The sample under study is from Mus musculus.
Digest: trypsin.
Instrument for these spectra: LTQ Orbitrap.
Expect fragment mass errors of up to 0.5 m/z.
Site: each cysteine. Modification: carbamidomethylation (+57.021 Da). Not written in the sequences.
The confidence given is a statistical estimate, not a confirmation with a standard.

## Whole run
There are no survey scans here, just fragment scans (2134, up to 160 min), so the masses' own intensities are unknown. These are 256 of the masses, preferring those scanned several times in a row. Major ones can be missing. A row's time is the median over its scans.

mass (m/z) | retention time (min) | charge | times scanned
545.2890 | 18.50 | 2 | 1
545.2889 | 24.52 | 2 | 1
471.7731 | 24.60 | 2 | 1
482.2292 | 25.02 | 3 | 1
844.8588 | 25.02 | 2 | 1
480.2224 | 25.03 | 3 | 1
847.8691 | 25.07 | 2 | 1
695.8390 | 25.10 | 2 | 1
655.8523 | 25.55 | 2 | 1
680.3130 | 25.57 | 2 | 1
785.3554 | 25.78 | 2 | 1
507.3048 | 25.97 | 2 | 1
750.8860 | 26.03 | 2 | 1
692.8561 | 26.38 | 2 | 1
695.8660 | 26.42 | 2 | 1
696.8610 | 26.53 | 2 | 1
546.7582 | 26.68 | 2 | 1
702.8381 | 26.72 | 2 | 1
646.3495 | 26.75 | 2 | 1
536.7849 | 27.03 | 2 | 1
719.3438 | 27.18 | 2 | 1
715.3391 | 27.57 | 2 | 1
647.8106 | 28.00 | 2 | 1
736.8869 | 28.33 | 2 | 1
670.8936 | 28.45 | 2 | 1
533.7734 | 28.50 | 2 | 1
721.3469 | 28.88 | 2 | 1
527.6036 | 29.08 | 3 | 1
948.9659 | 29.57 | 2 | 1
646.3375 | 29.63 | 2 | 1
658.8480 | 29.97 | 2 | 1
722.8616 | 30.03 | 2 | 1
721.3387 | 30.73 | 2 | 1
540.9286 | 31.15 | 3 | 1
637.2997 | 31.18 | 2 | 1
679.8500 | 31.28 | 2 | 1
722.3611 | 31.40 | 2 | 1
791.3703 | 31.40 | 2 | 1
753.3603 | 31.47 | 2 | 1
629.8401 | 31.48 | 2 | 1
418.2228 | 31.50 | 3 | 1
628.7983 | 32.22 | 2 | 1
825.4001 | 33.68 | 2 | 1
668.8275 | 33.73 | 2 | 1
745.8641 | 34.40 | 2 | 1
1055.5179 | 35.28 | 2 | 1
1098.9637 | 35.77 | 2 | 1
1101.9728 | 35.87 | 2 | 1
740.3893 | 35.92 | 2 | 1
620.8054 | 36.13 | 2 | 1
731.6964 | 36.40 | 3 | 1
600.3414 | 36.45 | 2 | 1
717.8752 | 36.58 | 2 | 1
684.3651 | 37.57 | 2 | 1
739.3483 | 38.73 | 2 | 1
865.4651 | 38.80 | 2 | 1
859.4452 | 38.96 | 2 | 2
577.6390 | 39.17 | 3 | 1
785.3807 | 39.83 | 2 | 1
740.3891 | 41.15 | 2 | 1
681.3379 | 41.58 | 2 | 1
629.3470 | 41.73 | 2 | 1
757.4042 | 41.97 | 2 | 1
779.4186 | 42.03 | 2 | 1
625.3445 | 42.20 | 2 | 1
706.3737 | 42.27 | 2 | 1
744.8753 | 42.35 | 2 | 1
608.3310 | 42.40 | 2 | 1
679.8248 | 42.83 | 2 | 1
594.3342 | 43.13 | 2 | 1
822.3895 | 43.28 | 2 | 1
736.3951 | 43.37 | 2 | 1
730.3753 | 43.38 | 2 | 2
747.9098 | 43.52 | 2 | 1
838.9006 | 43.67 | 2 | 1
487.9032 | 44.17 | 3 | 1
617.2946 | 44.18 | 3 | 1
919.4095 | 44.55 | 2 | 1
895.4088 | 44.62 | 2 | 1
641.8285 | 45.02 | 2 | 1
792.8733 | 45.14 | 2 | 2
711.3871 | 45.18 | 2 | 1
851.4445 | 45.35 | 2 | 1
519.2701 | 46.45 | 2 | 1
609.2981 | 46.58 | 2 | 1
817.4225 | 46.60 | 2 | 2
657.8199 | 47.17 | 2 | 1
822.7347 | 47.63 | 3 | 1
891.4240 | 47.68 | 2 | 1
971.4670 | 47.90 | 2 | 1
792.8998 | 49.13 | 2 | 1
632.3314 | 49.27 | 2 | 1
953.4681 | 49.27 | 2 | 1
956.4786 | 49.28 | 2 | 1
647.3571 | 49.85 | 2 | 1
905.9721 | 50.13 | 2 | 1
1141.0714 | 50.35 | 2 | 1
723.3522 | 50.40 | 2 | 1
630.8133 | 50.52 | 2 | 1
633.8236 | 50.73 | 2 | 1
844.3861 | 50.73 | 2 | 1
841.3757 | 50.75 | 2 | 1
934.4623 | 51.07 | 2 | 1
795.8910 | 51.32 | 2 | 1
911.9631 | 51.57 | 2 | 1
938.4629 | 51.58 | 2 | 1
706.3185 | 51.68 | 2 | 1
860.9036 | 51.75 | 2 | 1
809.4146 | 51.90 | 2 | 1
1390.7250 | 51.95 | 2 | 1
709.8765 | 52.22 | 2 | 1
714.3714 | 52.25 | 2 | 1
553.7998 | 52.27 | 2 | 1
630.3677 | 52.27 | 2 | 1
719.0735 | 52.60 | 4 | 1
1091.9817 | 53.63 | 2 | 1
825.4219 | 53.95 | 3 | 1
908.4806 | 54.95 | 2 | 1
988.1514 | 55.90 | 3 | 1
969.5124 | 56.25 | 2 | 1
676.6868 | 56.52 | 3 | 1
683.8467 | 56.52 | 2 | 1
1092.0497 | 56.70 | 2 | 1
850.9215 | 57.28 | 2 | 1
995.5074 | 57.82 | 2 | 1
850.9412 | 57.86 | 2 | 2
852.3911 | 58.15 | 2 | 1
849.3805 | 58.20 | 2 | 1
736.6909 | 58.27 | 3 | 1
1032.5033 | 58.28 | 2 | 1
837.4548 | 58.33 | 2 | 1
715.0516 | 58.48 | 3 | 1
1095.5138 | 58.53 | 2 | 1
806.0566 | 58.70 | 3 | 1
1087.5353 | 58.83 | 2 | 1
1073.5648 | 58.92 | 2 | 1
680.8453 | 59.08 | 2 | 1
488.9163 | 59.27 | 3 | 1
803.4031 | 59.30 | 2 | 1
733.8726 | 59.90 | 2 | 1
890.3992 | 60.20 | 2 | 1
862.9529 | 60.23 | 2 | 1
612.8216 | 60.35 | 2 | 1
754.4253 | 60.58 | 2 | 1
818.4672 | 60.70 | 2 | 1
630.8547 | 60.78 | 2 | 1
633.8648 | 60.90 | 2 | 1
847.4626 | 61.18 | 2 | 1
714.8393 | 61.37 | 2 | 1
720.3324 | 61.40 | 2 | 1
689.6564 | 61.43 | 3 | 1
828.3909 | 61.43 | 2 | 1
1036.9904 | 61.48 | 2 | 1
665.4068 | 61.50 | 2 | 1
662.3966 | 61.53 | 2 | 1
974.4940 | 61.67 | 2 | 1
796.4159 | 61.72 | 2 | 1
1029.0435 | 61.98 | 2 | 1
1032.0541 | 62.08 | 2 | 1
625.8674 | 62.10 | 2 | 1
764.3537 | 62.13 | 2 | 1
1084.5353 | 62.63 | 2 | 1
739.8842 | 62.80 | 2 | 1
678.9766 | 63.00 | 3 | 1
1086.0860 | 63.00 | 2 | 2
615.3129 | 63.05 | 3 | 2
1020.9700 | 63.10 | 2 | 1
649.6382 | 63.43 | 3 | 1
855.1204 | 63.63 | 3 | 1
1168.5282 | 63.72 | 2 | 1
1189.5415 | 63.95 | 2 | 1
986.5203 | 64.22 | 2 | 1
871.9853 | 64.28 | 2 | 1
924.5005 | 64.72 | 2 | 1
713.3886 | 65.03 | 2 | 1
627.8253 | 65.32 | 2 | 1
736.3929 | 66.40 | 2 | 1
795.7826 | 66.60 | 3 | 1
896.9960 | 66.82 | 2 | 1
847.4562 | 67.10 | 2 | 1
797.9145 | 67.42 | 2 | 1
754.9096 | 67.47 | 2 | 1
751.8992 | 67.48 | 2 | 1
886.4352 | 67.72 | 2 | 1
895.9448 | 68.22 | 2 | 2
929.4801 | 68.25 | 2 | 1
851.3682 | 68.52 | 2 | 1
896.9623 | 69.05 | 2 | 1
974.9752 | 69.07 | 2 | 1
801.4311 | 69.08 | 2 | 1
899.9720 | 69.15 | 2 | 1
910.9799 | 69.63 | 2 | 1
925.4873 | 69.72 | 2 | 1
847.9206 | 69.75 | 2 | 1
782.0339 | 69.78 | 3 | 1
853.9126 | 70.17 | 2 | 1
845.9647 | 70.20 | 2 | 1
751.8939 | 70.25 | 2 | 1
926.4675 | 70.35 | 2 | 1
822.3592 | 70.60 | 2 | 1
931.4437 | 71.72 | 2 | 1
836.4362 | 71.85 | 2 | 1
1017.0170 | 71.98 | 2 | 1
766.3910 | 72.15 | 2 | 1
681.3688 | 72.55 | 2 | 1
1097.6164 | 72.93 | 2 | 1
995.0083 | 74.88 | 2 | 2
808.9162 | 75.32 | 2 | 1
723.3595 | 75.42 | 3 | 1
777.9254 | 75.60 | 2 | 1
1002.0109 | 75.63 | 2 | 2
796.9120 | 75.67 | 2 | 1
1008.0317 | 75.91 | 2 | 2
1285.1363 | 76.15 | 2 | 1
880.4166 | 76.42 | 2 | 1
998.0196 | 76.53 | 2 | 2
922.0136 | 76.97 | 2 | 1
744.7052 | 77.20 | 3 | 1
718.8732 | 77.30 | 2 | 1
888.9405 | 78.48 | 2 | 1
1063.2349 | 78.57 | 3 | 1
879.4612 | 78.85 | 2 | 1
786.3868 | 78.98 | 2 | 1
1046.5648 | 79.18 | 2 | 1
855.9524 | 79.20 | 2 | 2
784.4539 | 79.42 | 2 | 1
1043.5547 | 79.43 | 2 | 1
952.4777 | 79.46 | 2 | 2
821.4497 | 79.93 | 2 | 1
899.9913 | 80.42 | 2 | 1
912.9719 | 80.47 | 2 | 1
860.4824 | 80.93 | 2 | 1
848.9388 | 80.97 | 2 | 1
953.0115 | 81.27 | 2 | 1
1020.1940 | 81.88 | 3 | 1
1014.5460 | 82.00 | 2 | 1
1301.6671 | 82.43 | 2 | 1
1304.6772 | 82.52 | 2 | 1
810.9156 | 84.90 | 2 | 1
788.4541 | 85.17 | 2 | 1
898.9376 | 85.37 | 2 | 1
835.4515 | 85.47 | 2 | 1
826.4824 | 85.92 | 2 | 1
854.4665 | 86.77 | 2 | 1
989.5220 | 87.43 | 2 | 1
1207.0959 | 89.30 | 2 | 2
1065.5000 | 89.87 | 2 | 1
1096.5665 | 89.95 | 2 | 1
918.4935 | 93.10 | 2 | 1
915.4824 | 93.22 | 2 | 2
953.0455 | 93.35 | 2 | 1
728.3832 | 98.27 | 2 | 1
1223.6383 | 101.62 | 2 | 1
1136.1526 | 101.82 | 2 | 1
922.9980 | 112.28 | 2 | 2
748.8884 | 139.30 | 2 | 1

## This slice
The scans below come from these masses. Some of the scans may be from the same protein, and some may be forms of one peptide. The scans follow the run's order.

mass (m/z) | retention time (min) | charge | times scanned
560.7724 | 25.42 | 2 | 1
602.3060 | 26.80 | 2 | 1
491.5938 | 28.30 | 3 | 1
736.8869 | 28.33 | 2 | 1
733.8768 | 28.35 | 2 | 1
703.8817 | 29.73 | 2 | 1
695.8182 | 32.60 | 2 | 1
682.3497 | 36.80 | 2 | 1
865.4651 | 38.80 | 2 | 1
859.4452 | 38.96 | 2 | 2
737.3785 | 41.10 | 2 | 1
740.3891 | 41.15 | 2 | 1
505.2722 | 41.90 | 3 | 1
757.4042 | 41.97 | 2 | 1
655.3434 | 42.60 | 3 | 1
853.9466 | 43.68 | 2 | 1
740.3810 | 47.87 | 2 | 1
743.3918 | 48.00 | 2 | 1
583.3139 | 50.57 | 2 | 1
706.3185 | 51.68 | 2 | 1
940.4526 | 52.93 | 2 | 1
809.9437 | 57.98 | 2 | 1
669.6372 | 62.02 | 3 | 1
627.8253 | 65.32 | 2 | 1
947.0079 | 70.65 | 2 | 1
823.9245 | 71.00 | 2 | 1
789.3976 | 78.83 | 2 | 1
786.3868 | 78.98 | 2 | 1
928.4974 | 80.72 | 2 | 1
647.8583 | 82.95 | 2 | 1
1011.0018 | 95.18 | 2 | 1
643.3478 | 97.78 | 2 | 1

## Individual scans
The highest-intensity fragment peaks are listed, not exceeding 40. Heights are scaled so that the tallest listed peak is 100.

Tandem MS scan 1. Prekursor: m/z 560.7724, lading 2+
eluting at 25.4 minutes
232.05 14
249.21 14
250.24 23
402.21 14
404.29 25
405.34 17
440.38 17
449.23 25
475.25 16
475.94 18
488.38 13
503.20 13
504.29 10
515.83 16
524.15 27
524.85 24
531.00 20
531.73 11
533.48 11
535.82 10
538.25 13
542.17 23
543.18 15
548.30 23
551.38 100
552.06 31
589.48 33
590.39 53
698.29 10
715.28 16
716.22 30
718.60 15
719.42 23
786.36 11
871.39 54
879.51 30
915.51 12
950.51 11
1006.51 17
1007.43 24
Annotation: 250.24 [y2], 590.39 [y5], 719.42 [y6], 879.51 [y7], 440.38 [y7++], 950.51 [y8], 475.94 [y8++], 1007.43 [y9], 402.21 [b4], 871.39 [b8], 551.38 [p-H2O++]
Peptide: IGACEPNEPK[Label:13C(6)]
Conf.: 0.99
Protein: ATP-dependent RNA helicase DHX29 (Dhx29, Q6PGC1)

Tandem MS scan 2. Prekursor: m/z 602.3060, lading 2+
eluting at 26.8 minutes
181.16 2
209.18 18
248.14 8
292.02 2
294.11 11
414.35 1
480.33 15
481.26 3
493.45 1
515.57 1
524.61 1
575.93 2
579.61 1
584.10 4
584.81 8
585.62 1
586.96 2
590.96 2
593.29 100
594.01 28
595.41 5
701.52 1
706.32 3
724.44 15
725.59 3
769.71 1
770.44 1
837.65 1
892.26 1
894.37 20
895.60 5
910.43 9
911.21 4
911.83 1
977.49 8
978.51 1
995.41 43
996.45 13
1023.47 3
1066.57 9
Annotation: 294.11 [y2], 595.41 [y5], 894.37 [y8], 995.41 [y9], 1066.57 [y10], 209.18 [b2], 910.43 [b9], 1023.47 [b10], 977.49 [y9-H2O], 480.33 [y4 or b5], 724.44 [y6 or b7], 593.29 [p-H2O++], 996.45 [y9 isotope]
Peptide: HATGIEDGELR[Label:13C(6)]
Conf.: 0.99
Protein: Cullin-4B (Cul4b, A2A432)

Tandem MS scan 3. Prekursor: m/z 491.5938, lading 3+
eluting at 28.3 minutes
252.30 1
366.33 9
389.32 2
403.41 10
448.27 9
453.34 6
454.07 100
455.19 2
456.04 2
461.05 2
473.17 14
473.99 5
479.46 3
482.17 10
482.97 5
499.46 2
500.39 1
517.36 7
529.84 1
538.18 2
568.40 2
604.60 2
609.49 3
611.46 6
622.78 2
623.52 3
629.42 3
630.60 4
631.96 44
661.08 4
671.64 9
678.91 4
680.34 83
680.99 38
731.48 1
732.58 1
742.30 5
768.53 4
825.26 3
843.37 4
Annotation: 517.36 [y4], 630.60 [y5], 731.48 [y6], 366.33 [y6++], 631.96 [y11++], 680.34 [y12++], 454.07 [y12+++], 742.30 [b7], 843.37 [b8], 611.46 [b11++], 661.08 [b12++], 671.64 [y12-H2O++], 448.27 [y12-H2O+++ or y12-NH3+++]
Peptide: IPGEETDTIQHVK[Label:13C(6)]
Conf.: 0.99
Protein: Carnitine O-palmitoyltransferase 1, liver isoform (Cpt1a, P97742)

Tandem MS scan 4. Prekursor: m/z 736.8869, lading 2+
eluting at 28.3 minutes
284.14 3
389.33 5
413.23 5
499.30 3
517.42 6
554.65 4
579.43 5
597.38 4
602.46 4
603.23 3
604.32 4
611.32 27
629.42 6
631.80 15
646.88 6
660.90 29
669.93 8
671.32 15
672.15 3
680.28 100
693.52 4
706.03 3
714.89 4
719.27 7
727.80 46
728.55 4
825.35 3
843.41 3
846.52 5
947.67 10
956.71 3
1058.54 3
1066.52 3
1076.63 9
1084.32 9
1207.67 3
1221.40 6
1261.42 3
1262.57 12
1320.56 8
The same neutral mass as scan 3, in a different charge state and at about the same time. The peaks in common include that scan's b8, b11++, b12++, y4, y11++ and y12++.
Annotation: 389.33 [y3], 517.42 [y4], 846.52 [y7], 947.67 [y8], 1076.63 [y9], 1262.57 [y11], 631.80 [y11++], 680.28 [y12++], 843.41 [b8], 956.71 [b9], 1084.32 [b10], 611.32 [b11++], 1320.56 [b12], 660.90 [b12++], 499.30 [y4-H2O], 1058.54 [y9-H2O], 671.32 [y12-H2O++], 825.35 [b8-H2O], 1066.52 [b10-H2O], 727.80 [p-H2O++]
Peptide: IPGEETDTIQHVK[Label:13C(6)]
Conf.: 0.99
Protein: Carnitine O-palmitoyltransferase 1, liver isoform (Cpt1a, P97742)

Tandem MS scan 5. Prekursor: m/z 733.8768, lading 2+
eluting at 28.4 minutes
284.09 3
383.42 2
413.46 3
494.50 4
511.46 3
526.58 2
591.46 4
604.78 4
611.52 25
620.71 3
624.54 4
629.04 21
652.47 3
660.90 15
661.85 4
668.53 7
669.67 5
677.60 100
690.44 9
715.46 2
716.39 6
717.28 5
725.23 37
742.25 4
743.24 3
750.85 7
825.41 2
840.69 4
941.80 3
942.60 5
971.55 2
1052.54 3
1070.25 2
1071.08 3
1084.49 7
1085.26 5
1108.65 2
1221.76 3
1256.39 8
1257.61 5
Compared with scan 4, this peptide measures about 6.02 Da lighter. Shared peaks include that scan's b10, b11++ and b12++. Shifted by that mass, divided by the ion's charge: scan 4's y11++ to 629.04, y12++ to 677.60.
Annotation: 629.04 [y11++], 677.60 [y12++], 742.25 [b7], 1084.49 [b10], 611.52 [b11++], 660.90 [b12++], 1052.54 [y9-H2O], 825.41 [b8-H2O]
Peptide: IPGEETDTIQHVK
Conf.: 0.99
Protein: Carnitine O-palmitoyltransferase 1, liver isoform (Cpt1a, P97742)

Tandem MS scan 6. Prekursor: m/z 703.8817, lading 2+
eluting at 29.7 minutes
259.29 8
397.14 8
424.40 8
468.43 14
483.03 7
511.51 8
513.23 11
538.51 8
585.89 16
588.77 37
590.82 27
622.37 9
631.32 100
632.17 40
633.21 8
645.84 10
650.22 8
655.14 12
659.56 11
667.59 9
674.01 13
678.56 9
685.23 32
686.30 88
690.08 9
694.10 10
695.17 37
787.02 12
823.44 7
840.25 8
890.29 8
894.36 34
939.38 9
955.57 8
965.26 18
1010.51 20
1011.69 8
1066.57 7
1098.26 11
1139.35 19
Annotation: 397.14 [y3], 894.36 [y8], 965.26 [y9], 483.03 [y9++], 1066.57 [y10], 513.23 [b5], 840.25 [b8], 939.38 [b9], 1010.51 [b10], 1139.35 [b11], 588.77 [y11-H2O++], 1011.69 [b10 isotope]
Peptide: LVQTAAQQVAEDK[Label:13C(6)]
Conf.: 0.99
Protein: Protein Hikeshi (Hikeshi, Q9DD02)

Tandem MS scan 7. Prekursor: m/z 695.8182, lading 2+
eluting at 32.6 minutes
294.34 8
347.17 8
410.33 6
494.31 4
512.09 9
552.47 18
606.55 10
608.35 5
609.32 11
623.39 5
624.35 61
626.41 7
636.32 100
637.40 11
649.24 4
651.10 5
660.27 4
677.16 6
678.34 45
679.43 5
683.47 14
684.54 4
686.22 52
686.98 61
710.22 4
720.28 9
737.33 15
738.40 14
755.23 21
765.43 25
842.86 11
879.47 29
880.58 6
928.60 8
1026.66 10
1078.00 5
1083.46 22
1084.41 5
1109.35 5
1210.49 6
Annotation: 410.33 [y3], 636.32 [y5], 765.43 [y6], 879.47 [y7], 1026.66 [y8], 1083.46 [y9], 512.09 [b5], 626.41 [b6], 755.23 [b7], 1109.35 [b10], 1210.49 [b11], 347.17 [b4-H2O], 494.31 [b5-H2O], 608.35 [b6-H2O], 609.32 [b6-NH3], 737.33 [b7-H2O], 686.98 [p-H2O++], 637.40 [y5 isotope], 880.58 [y7 isotope], 1084.41 [y9 isotope]
Peptide: SGYGFNEPEQTR[Label:13C(6)]
Conf.: 0.99
Protein: DBIRD complex subunit ZNF326 (Znf326, O88291)

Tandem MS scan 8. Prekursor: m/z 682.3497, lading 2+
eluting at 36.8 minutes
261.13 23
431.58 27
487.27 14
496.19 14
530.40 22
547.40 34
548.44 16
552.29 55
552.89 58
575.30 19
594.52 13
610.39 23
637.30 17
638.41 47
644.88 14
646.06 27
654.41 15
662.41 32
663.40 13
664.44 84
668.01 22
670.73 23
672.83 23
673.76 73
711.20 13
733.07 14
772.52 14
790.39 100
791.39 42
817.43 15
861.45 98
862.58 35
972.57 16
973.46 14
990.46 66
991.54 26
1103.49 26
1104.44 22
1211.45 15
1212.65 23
Annotation: 547.40 [y4], 662.41 [y5], 790.39 [y7], 861.45 [y8], 990.46 [y9], 1103.49 [y10], 552.29 [y10++], 261.13 [b2], 817.43 [b8], 1211.45 [b11], 673.76 [p-H2O++], 548.44 [y4 isotope], 663.40 [y5 isotope], 791.39 [y7 isotope], 862.58 [y8 isotope], 991.54 [y9 isotope], 1104.44 [y10 isotope]
Peptide: FLLEAGADQEHK[Label:13C(6)]
Conf.: 0.99
Protein: Ankyrin repeat domain-containing protein 17 (Ankrd17, Q99NH0)

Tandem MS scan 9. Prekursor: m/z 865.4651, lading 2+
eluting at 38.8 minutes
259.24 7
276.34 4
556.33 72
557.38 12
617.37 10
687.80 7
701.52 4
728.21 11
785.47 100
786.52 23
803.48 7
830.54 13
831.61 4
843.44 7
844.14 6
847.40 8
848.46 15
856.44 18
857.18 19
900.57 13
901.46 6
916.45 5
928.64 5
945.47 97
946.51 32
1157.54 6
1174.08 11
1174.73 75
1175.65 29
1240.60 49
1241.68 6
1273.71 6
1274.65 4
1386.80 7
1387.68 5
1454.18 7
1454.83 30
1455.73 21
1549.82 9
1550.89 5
Annotation: 556.33 [y4], 785.47 [y7], 900.57 [y8], 1454.83 [y13], 276.34 [b2], 701.52 [b6], 830.54 [b7], 945.47 [b8], 1174.73 [b11], 1273.71 [b12], 1386.80 [b13], 1549.82 [b14], 259.24 [b2-NH3], 928.64 [b8-NH3], 728.21 [y6 or y13++], 856.44 [p-H2O++], 557.38 [y4 isotope], 786.52 [y7 isotope], 831.61 [b7 isotope], 901.46 [y8 isotope], 946.51 [b8 isotope], 1175.65 [b11 isotope], 1274.65 [b12 isotope], 1387.68 [b13 isotope], 1455.73 [y13 isotope], 1550.89 [b14 isotope]
Peptide: IR[Label:13C(6)]PTVQEDGGDVIYR[Label:13C(6)]
Conf.: 0.99
Protein: NFU1 iron-sulfur cluster scaffold homolog, mitochondrial (Nfu1, Q9QZ23)

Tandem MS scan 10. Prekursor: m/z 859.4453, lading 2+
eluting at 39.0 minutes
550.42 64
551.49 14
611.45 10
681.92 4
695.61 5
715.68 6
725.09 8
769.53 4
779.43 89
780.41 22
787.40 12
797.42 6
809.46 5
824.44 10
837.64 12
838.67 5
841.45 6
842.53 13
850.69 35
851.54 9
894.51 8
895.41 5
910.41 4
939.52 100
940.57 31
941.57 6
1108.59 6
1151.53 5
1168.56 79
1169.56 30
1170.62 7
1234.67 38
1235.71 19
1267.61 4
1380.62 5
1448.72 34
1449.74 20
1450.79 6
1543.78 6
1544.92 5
Annotation: 550.42 [y4], 779.43 [y7], 894.51 [y8], 1448.72 [y13], 725.09 [y13++], 695.61 [b6], 824.44 [b7], 939.52 [b8], 1168.56 [b11], 1267.61 [b12], 1380.62 [b13], 1543.78 [b14], 850.69 [p-H2O++], 551.49 [y4 isotope], 780.41 [y7 isotope], 895.41 [y8 isotope], 940.57 [b8 isotope], 1169.56 [b11 isotope], 1449.74 [y13 isotope], 1544.92 [b14 isotope]
Peptide: IRPTVQEDGGDVIYR
Conf.: 0.99
Protein: NFU1 iron-sulfur cluster scaffold homolog, mitochondrial (Nfu1, Q9QZ23)

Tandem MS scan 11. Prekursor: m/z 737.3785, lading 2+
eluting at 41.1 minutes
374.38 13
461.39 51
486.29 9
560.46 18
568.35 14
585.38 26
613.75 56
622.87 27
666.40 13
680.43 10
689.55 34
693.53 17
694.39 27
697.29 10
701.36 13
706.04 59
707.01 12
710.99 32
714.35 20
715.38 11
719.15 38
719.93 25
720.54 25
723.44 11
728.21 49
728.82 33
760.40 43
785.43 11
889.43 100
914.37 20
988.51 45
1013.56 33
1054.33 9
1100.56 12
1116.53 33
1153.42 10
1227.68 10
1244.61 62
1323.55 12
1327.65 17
Annotation: 374.38 [y3], 461.39 [y4], 560.46 [y5], 689.55 [y6], 760.40 [y7], 889.43 [y8], 988.51 [y9], 1116.53 [y10], 1244.61 [y11], 622.87 [y11++], 486.29 [b4], 585.38 [b5], 714.35 [b6], 785.43 [b7], 914.37 [b8], 1013.56 [b9], 1100.56 [b10], 1327.65 [b12], 1227.68 [y11-NH3], 568.35 [b5-NH3], 697.29 [b6-NH3], 728.21 [p-H2O++], 715.38 [b6 isotope]
Peptide: TQQQVEAEVSNIK
Conf.: 0.99
Protein: COP9 signalosome complex subunit 7b (Cops7b, Q8BV13)

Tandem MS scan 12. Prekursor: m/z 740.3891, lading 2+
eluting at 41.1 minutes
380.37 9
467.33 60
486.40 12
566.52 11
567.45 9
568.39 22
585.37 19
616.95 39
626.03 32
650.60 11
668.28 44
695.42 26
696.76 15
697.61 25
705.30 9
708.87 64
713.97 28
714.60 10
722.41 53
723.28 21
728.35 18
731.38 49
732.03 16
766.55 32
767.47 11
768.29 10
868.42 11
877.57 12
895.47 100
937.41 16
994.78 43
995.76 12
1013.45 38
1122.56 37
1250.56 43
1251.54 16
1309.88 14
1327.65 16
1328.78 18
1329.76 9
Compared with scan 11, the neutral mass is about 6.02 Da heavier. Shared peaks include that scan's b4, b5, b9 and b12. Shifted by that mass: that scan's y3 to 380.37, y4 to 467.33, y5 to 566.52, y6 to 695.42, y7 to 766.55.
Annotation: 380.37 [y3], 467.33 [y4], 566.52 [y5], 695.42 [y6], 766.55 [y7], 895.47 [y8], 994.78 [y9], 1122.56 [y10], 1250.56 [y11], 626.03 [y11++], 486.40 [b4], 585.37 [b5], 1013.45 [b9], 1327.65 [b12], 568.39 [b5-NH3], 731.38 [p-H2O++], 767.47 [y7 isotope], 995.76 [y9 isotope], 1251.54 [y11 isotope]
Peptide: TQQQVEAEVSNIK[Label:13C(6)]
Conf.: 0.99
Protein: COP9 signalosome complex subunit 7b (Cops7b, Q8BV13)

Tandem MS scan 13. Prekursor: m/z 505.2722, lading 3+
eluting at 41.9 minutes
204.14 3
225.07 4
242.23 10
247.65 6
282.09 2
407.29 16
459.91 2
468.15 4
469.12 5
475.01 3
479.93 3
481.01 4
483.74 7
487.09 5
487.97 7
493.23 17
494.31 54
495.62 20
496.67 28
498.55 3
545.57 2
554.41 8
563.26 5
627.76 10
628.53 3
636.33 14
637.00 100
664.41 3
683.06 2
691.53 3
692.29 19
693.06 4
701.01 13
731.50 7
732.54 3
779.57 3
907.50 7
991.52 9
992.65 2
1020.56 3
Annotation: 407.29 [y3], 204.14 [y3++], 494.31 [y4], 247.65 [y4++], 664.41 [y6], 779.57 [y7], 991.52 [y9], 496.67 [y9++], 563.26 [y10++], 637.00 [y11++], 701.01 [y12++], 242.23 [b2], 907.50 [b8], 1020.56 [b9], 225.07 [b2-NH3], 692.29 [y12-NH3++ or y12-H2O++], 992.65 [y9 isotope]
Peptide: IQFK[Label:13C(6)]PDDGISPER[Label:13C(6)]
Conf.: 0.99
Protein: Far upstream element (FUSE) binding protein 3 (Fubp3, Q3TIX6)

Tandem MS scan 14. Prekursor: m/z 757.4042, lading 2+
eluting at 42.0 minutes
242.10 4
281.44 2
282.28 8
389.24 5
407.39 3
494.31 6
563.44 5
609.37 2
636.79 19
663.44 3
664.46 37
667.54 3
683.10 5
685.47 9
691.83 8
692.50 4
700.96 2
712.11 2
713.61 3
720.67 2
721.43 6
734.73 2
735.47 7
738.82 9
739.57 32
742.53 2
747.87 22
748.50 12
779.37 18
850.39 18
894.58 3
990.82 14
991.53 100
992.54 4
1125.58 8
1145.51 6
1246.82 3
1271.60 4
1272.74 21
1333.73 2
The same neutral mass as scan 13, at another charge and at about the same time. Recurring here: that scan's y3, y4, y6, y7, y9, y10++, y11++ and y12++.
Annotation: 407.39 [y3], 494.31 [y4], 664.46 [y6], 779.37 [y7], 894.58 [y8], 991.53 [y9], 1125.58 [y10], 563.44 [y10++], 1272.74 [y11], 636.79 [y11++], 700.96 [y12++], 242.10 [b2], 735.47 [b6], 850.39 [b7], 1333.73 [b12], 691.83 [y12-H2O++], 748.50 [p-H2O++]
Peptide: IQFK[Label:13C(6)]PDDGISPER[Label:13C(6)]
Conf.: 0.99
Protein: Far upstream element (FUSE) binding protein 3 (Fubp3, Q3TIX6)

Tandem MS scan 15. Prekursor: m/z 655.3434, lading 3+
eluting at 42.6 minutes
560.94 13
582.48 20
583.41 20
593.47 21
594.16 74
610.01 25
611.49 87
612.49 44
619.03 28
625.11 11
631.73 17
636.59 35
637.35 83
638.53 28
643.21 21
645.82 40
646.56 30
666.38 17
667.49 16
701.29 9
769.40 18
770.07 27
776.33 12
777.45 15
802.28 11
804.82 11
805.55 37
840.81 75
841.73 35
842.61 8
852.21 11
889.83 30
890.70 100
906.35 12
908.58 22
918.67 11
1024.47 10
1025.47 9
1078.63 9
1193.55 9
Annotation: 637.35 [y5], 636.59 [y10++], 701.29 [y11++], 770.07 [y12++], 840.81 [y14++], 890.70 [y15++], 594.16 [y15+++], 918.67 [b9], 1078.63 [b10], 1193.55 [b11], 777.45 [b14++], 906.35 [b16++], 805.55 [y13++ or b8], 638.53 [y5 isotope]
Peptide: ALVAAHELLCDK[Label:13C(6)]PEEEK[Label:13C(6)]
Conf.: 0.99
Protein: CCAAT/enhancer-binding protein zeta (Cebpz, P53569)

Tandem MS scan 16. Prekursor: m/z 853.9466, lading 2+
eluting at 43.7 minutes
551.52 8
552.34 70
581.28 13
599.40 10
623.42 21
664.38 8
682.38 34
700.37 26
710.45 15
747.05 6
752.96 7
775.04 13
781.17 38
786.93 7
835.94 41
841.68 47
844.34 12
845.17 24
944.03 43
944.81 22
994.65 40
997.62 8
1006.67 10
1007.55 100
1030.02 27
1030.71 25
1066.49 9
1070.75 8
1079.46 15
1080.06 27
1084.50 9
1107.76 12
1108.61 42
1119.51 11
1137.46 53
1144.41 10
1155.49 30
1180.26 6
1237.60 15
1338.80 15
Annotation: 552.34 [y6], 623.42 [y7], 710.45 [y8], 1007.55 [y11], 1108.61 [y12], 1237.60 [y13], 1338.80 [y14], 599.40 [b6], 700.37 [b7], 997.62 [b10], 1084.50 [b11], 1155.49 [b12], 752.96 [y16-H2O++], 581.28 [b6-H2O], 682.38 [b7-H2O], 1066.49 [b11-H2O], 845.17 [p-H2O++]
Peptide: ALLATETPEASAPGTSGK[Label:13C(6)]
Conf.: 0.90
Protein: Ribosomal L1 domain-containing protein 1 (Rsl1d1, Q8BVY0)

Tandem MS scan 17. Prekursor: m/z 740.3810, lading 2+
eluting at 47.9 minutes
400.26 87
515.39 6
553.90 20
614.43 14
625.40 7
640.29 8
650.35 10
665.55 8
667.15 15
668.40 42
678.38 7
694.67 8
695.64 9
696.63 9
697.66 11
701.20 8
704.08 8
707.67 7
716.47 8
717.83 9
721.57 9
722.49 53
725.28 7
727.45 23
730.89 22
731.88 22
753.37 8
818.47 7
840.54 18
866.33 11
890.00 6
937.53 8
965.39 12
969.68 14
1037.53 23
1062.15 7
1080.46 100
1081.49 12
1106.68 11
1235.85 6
Annotation: 400.26 [y3], 515.39 [y4], 614.43 [y5], 727.45 [y6], 840.54 [y7], 969.68 [y8], 1106.68 [y9], 553.90 [y9++], 1235.85 [y10], 667.15 [y11++], 640.29 [b5], 753.37 [b6], 866.33 [b7], 965.39 [b8], 1080.46 [b9], 725.28 [a6], 937.53 [a8], 1081.49 [b9 isotope]
Peptide: FPEHELIVDPQR
Conf.: 0.99
Protein: Hypoxia up-regulated protein 1 (Hyou1, Q9JKR6)

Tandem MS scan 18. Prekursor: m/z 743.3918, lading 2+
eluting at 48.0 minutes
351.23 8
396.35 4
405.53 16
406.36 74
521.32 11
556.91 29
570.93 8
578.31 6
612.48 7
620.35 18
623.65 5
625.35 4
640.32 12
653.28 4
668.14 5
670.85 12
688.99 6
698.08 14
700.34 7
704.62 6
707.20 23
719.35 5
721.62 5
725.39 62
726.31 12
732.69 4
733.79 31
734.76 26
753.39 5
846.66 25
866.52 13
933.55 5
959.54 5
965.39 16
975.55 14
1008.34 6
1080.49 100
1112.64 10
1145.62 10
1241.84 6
Against scan 17, the neutral mass is about 6.02 Da heavier. Recurring here: scan 17's b5, b6, b7 and b9. Moved by the same mass: that scan's y3 to 406.36, y4 to 521.32, y5 to 620.35, y7 to 846.66, y8 to 975.55.
Annotation: 406.36 [y3], 521.32 [y4], 620.35 [y5], 846.66 [y7], 975.55 [y8], 1112.64 [y9], 556.91 [y9++], 1241.84 [y10], 640.32 [b5], 753.39 [b6], 866.52 [b7], 1080.49 [b9], 725.39 [a6]
Peptide: FPEHELIVDPQR[Label:13C(6)]
Conf.: 0.99
Protein: Hypoxia up-regulated protein 1 (Hyou1, Q9JKR6)

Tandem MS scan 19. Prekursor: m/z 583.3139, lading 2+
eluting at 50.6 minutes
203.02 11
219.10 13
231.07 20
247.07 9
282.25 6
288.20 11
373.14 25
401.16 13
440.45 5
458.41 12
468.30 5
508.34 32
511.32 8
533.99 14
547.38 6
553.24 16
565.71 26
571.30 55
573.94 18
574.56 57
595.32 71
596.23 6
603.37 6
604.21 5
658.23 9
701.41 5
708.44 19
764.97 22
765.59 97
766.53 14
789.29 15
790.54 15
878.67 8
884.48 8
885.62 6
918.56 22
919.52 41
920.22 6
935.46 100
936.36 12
Annotation: 282.25 [y2], 508.34 [y4], 595.32 [y5], 708.44 [y6], 765.59 [y7], 878.67 [y8], 935.46 [y9], 468.30 [y9++], 533.99 [y10++], 231.07 [b2], 288.20 [b3], 401.16 [b4], 458.41 [b5], 571.30 [b6], 658.23 [b7], 884.48 [b9], 918.56 [y9-NH3], 553.24 [b6-H2O], 203.02 [a2], 373.14 [a4], 574.56 [p-H2O++], 596.23 [y5 isotope], 766.53 [y7 isotope], 936.36 [y9 isotope]
Peptide: VMGLGLSPEEK[Label:13C(6)]
Conf.: 0.99
Protein: Apoptosis-inducing factor 1, mitochondrial (Aifm1, Q9Z0X1)

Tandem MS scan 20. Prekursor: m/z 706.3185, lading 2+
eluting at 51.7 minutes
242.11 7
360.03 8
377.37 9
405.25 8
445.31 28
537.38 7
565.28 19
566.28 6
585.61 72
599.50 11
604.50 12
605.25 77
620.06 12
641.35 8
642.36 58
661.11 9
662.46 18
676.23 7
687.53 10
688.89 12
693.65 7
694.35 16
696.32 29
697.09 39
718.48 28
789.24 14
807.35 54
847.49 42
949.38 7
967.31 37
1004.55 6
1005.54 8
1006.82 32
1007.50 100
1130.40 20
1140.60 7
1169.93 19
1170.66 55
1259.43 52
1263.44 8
Annotation: 445.31 [y3], 605.25 [y4], 718.48 [y5], 360.03 [y5++], 847.49 [y6], 1007.50 [y7], 1170.66 [y8], 585.61 [y8++], 642.36 [y9++], 242.11 [b3], 405.25 [b4], 565.28 [b5], 694.35 [b6], 807.35 [b7], 967.31 [b8], 1130.40 [b9], 1259.43 [b10], 676.23 [b6-H2O], 789.24 [b7-H2O], 949.38 [b8-H2O], 377.37 [a4], 537.38 [a5], 697.09 [p-H2O++], 566.28 [b5 isotope]
Peptide: GALYCELCYEK[Label:13C(6)]
Conf.: 0.99
Protein: PDZ and LIM domain protein 5 (Pdlim5, Q8CI51)

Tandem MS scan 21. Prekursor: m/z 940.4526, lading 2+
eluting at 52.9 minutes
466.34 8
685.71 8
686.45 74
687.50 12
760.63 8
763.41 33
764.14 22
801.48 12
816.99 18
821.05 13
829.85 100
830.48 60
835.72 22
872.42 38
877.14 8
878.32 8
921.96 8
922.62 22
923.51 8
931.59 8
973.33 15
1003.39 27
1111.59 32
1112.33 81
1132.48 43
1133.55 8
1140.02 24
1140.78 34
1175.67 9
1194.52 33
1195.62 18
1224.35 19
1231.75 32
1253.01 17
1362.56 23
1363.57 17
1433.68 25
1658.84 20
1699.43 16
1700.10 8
Annotation: 466.34 [y4], 686.45 [y6], 801.48 [y7], 872.42 [y8], 1003.39 [y9], 1132.48 [y10], 1231.75 [y11], 1362.56 [y12], 1433.68 [y13], 1658.84 [y16], 829.85 [y16++], 1194.52 [b12], 821.05 [y16-H2O++], 931.59 [p-H2O++], 687.50 [y6 isotope], 1133.55 [y10 isotope], 1195.62 [b12 isotope], 1363.57 [y12 isotope]
Peptide: SK[Label:13C(6)]PGAAMVEMADGYAVDR[Label:13C(6)]
Conf.: 0.99
Protein: Heterogeneous nuclear ribonucleoprotein L (Hnrnpl, Q8R081)

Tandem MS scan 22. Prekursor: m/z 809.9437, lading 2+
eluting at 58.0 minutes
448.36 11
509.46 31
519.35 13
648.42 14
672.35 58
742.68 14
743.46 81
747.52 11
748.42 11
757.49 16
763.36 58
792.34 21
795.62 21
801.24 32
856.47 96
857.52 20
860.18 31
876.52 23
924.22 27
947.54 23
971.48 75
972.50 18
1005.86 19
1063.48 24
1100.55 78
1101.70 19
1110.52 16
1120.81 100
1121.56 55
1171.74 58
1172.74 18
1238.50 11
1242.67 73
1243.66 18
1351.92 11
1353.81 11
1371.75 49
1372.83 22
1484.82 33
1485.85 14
Annotation: 509.46 [y4], 672.35 [y5], 743.46 [y6], 856.47 [y7], 971.48 [y8], 1100.55 [y9], 1171.74 [y10], 1242.67 [y11], 1371.75 [y12], 1484.82 [y13], 448.36 [b4], 519.35 [b5], 648.42 [b6], 763.36 [b7], 876.52 [b8], 947.54 [b9], 1110.52 [b10], 801.24 [p-H2O++], 857.52 [y7 isotope], 972.50 [y8 isotope], 1101.70 [y9 isotope], 1172.74 [y10 isotope], 1243.66 [y11 isotope], 1372.83 [y12 isotope], 1485.85 [y13 isotope]
Peptide: K[Label:13C(6)]LEAAEDIAYQLSR[Label:13C(6)]
Conf.: 0.99
Protein: Prohibitin 1 (Phb1, P67778)

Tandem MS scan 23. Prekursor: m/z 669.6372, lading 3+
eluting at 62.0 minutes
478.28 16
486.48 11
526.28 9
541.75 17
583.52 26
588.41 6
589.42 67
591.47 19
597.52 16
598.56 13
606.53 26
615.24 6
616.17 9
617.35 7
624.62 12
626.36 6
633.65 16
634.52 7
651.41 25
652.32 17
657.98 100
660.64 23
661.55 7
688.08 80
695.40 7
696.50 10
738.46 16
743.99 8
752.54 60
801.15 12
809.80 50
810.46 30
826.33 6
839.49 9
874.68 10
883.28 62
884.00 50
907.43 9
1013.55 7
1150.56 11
Annotation: 478.28 [y3], 591.47 [y4], 738.46 [y5], 839.49 [y6], 541.75 [y8++], 606.53 [y9++], 688.08 [y10++], 752.54 [y11++], 809.80 [y12++], 883.28 [y13++], 589.42 [y13+++], 597.52 [y9-H2O++], 801.15 [y12-H2O++], 874.68 [y13-H2O++], 615.24 [b5-H2O], 907.43 [b7-H2O], 1150.56 [b9-H2O], 626.36 [b10-H2O++]
Peptide: QIFDEYENETFLCHR[Label:13C(6)]
Conf.: 0.99
Protein: MOB-like protein phocein (Mob4, Q6PEB6)

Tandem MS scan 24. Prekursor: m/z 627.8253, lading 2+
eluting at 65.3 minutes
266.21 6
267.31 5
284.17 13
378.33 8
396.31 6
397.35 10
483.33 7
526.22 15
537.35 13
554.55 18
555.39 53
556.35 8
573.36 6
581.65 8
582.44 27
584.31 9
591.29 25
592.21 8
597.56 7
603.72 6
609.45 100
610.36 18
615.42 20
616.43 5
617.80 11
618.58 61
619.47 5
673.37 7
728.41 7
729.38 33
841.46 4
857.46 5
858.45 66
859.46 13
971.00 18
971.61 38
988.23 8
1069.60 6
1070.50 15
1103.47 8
Annotation: 396.31 [y3], 582.44 [y4], 729.38 [y5], 858.45 [y6], 971.61 [y7], 1070.50 [y8], 584.31 [y9++], 284.17 [b3], 397.35 [b4], 526.22 [b5], 673.37 [b6], 378.33 [y3-H2O], 266.21 [b3-H2O], 618.58 [p-H2O++]
Peptide: SPVIEFWENK[Label:13C(6)]
Conf.: 0.99
Protein: Sodium- and chloride-dependent creatine transporter 1 (Slc6a8, Q8VBW1)

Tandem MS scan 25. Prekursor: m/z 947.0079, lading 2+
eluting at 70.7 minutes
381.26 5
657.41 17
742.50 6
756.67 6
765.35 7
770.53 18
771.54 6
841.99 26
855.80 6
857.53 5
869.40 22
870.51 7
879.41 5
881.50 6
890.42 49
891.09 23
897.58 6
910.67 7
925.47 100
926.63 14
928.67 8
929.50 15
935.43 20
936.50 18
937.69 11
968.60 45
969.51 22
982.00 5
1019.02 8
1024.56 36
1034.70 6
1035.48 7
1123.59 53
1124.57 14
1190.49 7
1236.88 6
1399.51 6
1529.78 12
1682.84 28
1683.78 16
Annotation: 925.47 [y8], 1024.56 [y9], 1123.59 [y10], 1236.88 [y11], 1682.84 [y15], 841.99 [y15++], 890.42 [y16++], 657.41 [b6], 770.53 [b7], 869.40 [b8], 968.60 [b9], 1529.78 [b14], 881.50 [y16-H2O++], 742.50 [a7], 771.54 [b7 isotope], 870.51 [b8 isotope], 926.63 [y8 isotope], 969.51 [b9 isotope], 1124.57 [y10 isotope], 1683.78 [y15 isotope]
Peptide: LPPGEYIVVPSTFEPNK[Label:13C(6)]
Conf.: 0.99
Protein: Calpain-1 catalytic subunit (Capn1, O35350)

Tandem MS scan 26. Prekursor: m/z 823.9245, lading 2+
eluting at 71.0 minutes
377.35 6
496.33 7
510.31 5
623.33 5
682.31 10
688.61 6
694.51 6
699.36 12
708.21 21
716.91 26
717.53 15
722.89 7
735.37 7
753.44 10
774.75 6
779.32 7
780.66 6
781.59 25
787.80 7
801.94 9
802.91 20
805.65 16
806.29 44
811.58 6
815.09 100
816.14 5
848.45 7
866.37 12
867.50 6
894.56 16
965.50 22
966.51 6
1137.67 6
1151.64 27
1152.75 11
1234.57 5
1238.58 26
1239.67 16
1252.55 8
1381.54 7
Annotation: 510.31 [y4], 623.33 [y5], 694.51 [y6], 781.59 [y7], 894.56 [y8], 965.50 [y9], 1151.64 [y10], 1238.58 [y11], 688.61 [y12++], 716.91 [y13++], 496.33 [b5], 682.31 [b6], 753.44 [b7], 866.37 [b8], 1137.67 [b11], 1252.55 [b12], 1381.54 [b13], 735.37 [b7-H2O], 848.45 [b8-H2O], 1234.57 [b12-H2O], 815.09 [p-H2O++], 867.50 [b8 isotope], 966.51 [y9 isotope], 1152.75 [y10 isotope], 1239.67 [y11 isotope]
Peptide: VDGHSWALSAIDELK[Label:13C(6)]
Conf.: 0.99
Protein: Nuclear pore complex protein Nup155 (Nup155, Q99P88)

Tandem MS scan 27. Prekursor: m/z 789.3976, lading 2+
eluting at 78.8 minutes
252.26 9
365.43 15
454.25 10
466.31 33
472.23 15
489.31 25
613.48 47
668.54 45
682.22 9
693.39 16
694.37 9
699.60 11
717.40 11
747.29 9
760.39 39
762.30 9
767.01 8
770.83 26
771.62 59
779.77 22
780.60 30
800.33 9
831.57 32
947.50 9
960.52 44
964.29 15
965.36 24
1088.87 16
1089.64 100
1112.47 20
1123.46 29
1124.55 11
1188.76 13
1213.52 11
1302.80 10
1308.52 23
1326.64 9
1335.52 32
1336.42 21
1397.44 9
Annotation: 252.26 [y2], 365.43 [y3], 466.31 [y4], 613.48 [y5], 760.39 [y6], 831.57 [y7], 960.52 [y8], 1089.64 [y9], 1188.76 [y10], 1302.80 [y11], 489.31 [b5], 747.29 [b7], 965.36 [b9], 1112.47 [b10], 1213.52 [b11], 1326.64 [b12], 472.23 [b5-NH3], 800.33 [b8-H2O], 947.50 [b9-H2O], 780.60 [p-H2O++]
Peptide: SSTNVEEAFFTLAR[Label:13C(6)]
Conf.: 0.99
Protein: Ras-related protein Rab-8B (Rab8b, P61028)

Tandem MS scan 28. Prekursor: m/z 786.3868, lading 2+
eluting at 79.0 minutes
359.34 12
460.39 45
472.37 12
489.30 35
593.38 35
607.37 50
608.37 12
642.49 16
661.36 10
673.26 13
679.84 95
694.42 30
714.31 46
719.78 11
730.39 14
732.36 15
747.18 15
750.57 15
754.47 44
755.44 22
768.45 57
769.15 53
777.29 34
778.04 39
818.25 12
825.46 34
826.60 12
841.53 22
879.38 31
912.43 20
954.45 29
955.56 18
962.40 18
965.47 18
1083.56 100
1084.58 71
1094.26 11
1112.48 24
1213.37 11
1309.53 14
Against scan 27, the neutral mass is about 6.02 Da lighter. Shared peaks include scan 27's b5, b9 and b10. Moved by the same mass: scan 27's y3 to 359.34, y4 to 460.39, y5 to 607.37, y6 to 754.47, y7 to 825.46.
Annotation: 359.34 [y3], 460.39 [y4], 607.37 [y5], 754.47 [y6], 825.46 [y7], 954.45 [y8], 1083.56 [y9], 489.30 [b5], 818.25 [b8], 965.47 [b9], 1112.48 [b10], 730.39 [b7-NH3], 1309.53 [b12-NH3], 777.29 [p-H2O++], 608.37 [y5 isotope], 755.44 [y6 isotope], 826.60 [y7 isotope], 955.56 [y8 isotope], 1084.58 [y9 isotope]
Peptide: SSTNVEEAFFTLAR
Conf.: 0.99
Protein: Ras-related protein Rab-8B (Rab8b, P61028)

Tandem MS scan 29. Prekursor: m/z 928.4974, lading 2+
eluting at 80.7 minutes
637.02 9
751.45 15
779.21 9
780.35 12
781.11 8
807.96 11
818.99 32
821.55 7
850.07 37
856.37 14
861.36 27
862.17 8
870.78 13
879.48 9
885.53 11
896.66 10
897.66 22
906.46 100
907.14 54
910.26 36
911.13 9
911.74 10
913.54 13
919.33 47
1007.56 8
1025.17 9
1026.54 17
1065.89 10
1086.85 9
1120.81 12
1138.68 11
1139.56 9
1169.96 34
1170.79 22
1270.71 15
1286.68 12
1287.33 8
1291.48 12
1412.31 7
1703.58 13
Annotation: 913.54 [y8], 1026.54 [y9], 919.33 [p-H2O++]
Peptide: LALFNSAILMQESGEVK[Label:13C(6)]
Conf.: 0.60
Protein: Protein O-mannosyl-transferase TMTC3 (Tmtc3, Q8BRH0), if the peptide is right

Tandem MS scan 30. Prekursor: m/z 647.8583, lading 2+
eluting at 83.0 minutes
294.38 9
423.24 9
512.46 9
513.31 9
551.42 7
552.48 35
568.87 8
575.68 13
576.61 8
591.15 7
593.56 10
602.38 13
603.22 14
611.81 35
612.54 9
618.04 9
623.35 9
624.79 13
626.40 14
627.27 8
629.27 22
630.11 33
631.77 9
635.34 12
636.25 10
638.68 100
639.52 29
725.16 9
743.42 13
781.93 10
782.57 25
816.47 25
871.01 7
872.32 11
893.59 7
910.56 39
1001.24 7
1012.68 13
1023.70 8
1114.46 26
Annotation: 294.38 [y2], 423.24 [y3], 552.48 [y4], 782.57 [y6], 910.56 [y7], 1023.70 [y8], 512.46 [y8++], 568.87 [y9++], 743.42 [b7], 872.32 [b8], 1114.46 [b10], 893.59 [y7-NH3], 626.40 [b6-H2O], 638.68 [p-H2O++]
Peptide: SALLQMVEELR[Label:13C(6)]
Conf.: 0.99
Protein: TBC1 domain family member 1 (Tbc1d1, Q60949)

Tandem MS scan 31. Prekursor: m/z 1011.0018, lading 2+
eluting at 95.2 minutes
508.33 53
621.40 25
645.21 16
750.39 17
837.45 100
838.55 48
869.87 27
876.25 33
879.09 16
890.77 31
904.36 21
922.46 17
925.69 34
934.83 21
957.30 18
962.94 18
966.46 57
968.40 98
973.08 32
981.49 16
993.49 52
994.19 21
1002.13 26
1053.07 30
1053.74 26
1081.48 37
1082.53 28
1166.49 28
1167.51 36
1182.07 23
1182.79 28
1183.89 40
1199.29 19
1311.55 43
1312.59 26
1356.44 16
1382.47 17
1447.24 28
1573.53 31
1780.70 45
Annotation: 508.33 [y5], 621.40 [y6], 750.39 [y7], 837.45 [y8], 968.40 [y9], 1081.48 [y10], 1182.79 [y11], 1311.55 [y12], 922.46 [b8-H2O], 1166.49 [b10-H2O], 1382.47 [b12-H2O], 1780.70 [b16-NH3], 1002.13 [p-H2O++], 838.55 [y8 isotope], 1082.53 [y10 isotope], 1312.59 [y12 isotope]
Peptide: FTLSCTETLMSELGNIAK[Label:13C(6)]
Conf.: 0.90
Protein: Guanine deaminase (Gda, Q9R111)

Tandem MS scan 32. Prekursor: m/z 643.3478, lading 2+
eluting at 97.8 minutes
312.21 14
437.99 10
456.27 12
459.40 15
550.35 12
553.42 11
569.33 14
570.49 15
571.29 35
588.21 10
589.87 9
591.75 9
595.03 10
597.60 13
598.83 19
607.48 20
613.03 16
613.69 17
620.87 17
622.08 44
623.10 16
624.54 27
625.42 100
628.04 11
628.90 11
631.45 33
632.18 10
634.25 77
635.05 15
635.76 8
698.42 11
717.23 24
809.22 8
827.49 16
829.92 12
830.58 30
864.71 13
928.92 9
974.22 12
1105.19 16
Annotation: 312.21 [y2], 459.40 [y3], 588.21 [y4], 717.23 [y5], 830.58 [y6], 550.35 [y9++], 456.27 [b5], 569.33 [b6], 698.42 [b7], 827.49 [b8], 571.29 [y4-NH3], 634.25 [p-H2O++]
Peptide: SVVAVLEEFMR[Label:13C(6)]
Conf.: 0.99
Protein: Protein Njmu-R1 (Q9CYI0)

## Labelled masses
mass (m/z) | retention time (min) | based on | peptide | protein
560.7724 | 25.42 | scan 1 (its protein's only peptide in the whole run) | IGACEPNEPK[Label:13C(6)] | Dhx29 (rests on one peptide)
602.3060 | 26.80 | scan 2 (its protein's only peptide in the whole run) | HATGIEDGELR[Label:13C(6)] | Cul4b (rests on one peptide)
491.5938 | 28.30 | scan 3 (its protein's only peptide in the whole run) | IPGEETDTIQHVK[Label:13C(6)] | Cpt1a (rests on one peptide)
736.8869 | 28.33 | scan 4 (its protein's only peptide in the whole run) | IPGEETDTIQHVK[Label:13C(6)] | Cpt1a (rests on one peptide)
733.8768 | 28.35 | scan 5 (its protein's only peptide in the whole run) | IPGEETDTIQHVK | Cpt1a (rests on one peptide)
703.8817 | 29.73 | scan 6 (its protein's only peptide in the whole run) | LVQTAAQQVAEDK[Label:13C(6)] | Hikeshi (rests on one peptide)
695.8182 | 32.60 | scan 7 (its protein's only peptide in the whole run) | SGYGFNEPEQTR[Label:13C(6)] | Znf326 (rests on one peptide)
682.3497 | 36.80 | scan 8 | FLLEAGADQEHK[Label:13C(6)] | Ankrd17
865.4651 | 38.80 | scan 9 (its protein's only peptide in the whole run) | IR[Label:13C(6)]PTVQEDGGDVIYR[Label:13C(6)] | Nfu1 (rests on one peptide)
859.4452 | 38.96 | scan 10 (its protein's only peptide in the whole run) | IRPTVQEDGGDVIYR | Nfu1 (rests on one peptide)
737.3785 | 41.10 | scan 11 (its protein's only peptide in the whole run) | TQQQVEAEVSNIK | Cops7b (rests on one peptide)
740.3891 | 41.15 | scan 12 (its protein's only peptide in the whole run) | TQQQVEAEVSNIK[Label:13C(6)] | Cops7b (rests on one peptide)
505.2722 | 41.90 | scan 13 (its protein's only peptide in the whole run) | IQFK[Label:13C(6)]PDDGISPER[Label:13C(6)] | Fubp3 (rests on one peptide)
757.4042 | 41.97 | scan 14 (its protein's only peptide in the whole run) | IQFK[Label:13C(6)]PDDGISPER[Label:13C(6)] | Fubp3 (rests on one peptide)
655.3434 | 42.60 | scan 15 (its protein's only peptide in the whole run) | ALVAAHELLCDK[Label:13C(6)]PEEEK[Label:13C(6)] | Cebpz (rests on one peptide)
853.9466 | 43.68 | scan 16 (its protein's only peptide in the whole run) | ALLATETPEASAPGTSGK[Label:13C(6)] | Rsl1d1 (rests on one peptide)
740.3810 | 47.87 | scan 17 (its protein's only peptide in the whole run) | FPEHELIVDPQR | Hyou1 (rests on one peptide)
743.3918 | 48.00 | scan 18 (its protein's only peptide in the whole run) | FPEHELIVDPQR[Label:13C(6)] | Hyou1 (rests on one peptide)
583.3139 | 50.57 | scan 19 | VMGLGLSPEEK[Label:13C(6)] | Aifm1
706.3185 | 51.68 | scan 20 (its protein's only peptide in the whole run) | GALYCELCYEK[Label:13C(6)] | Pdlim5 (rests on one peptide)
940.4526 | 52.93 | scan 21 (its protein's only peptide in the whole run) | SK[Label:13C(6)]PGAAMVEMADGYAVDR[Label:13C(6)] | Hnrnpl (rests on one peptide)
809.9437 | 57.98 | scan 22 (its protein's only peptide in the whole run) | K[Label:13C(6)]LEAAEDIAYQLSR[Label:13C(6)] | Phb1 (rests on one peptide)
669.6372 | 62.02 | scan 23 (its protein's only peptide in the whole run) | QIFDEYENETFLCHR[Label:13C(6)] | Mob4 (rests on one peptide)
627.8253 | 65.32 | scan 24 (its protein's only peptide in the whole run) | SPVIEFWENK[Label:13C(6)] | Slc6a8 (rests on one peptide)
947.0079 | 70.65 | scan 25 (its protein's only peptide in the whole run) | LPPGEYIVVPSTFEPNK[Label:13C(6)] | Capn1 (rests on one peptide)
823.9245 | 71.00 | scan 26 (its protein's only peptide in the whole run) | VDGHSWALSAIDELK[Label:13C(6)] | Nup155 (rests on one peptide)
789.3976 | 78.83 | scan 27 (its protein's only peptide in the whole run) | SSTNVEEAFFTLAR[Label:13C(6)] | Rab8b (rests on one peptide)
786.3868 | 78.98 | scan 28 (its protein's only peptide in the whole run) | SSTNVEEAFFTLAR | Rab8b (rests on one peptide)
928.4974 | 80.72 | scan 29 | LALFNSAILMQESGEVK[Label:13C(6)] (uncertain) | Tmtc3, if the peptide is right
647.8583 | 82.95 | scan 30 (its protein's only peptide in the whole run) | SALLQMVEELR[Label:13C(6)] | Tbc1d1 (rests on one peptide)
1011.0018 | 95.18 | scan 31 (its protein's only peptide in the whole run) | FTLSCTETLMSELGNIAK[Label:13C(6)] | Gda (rests on one peptide)
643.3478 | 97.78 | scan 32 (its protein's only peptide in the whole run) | SVVAVLEEFMR[Label:13C(6)] | Protein Njmu-R1 (Q9CYI0) (rests on one peptide)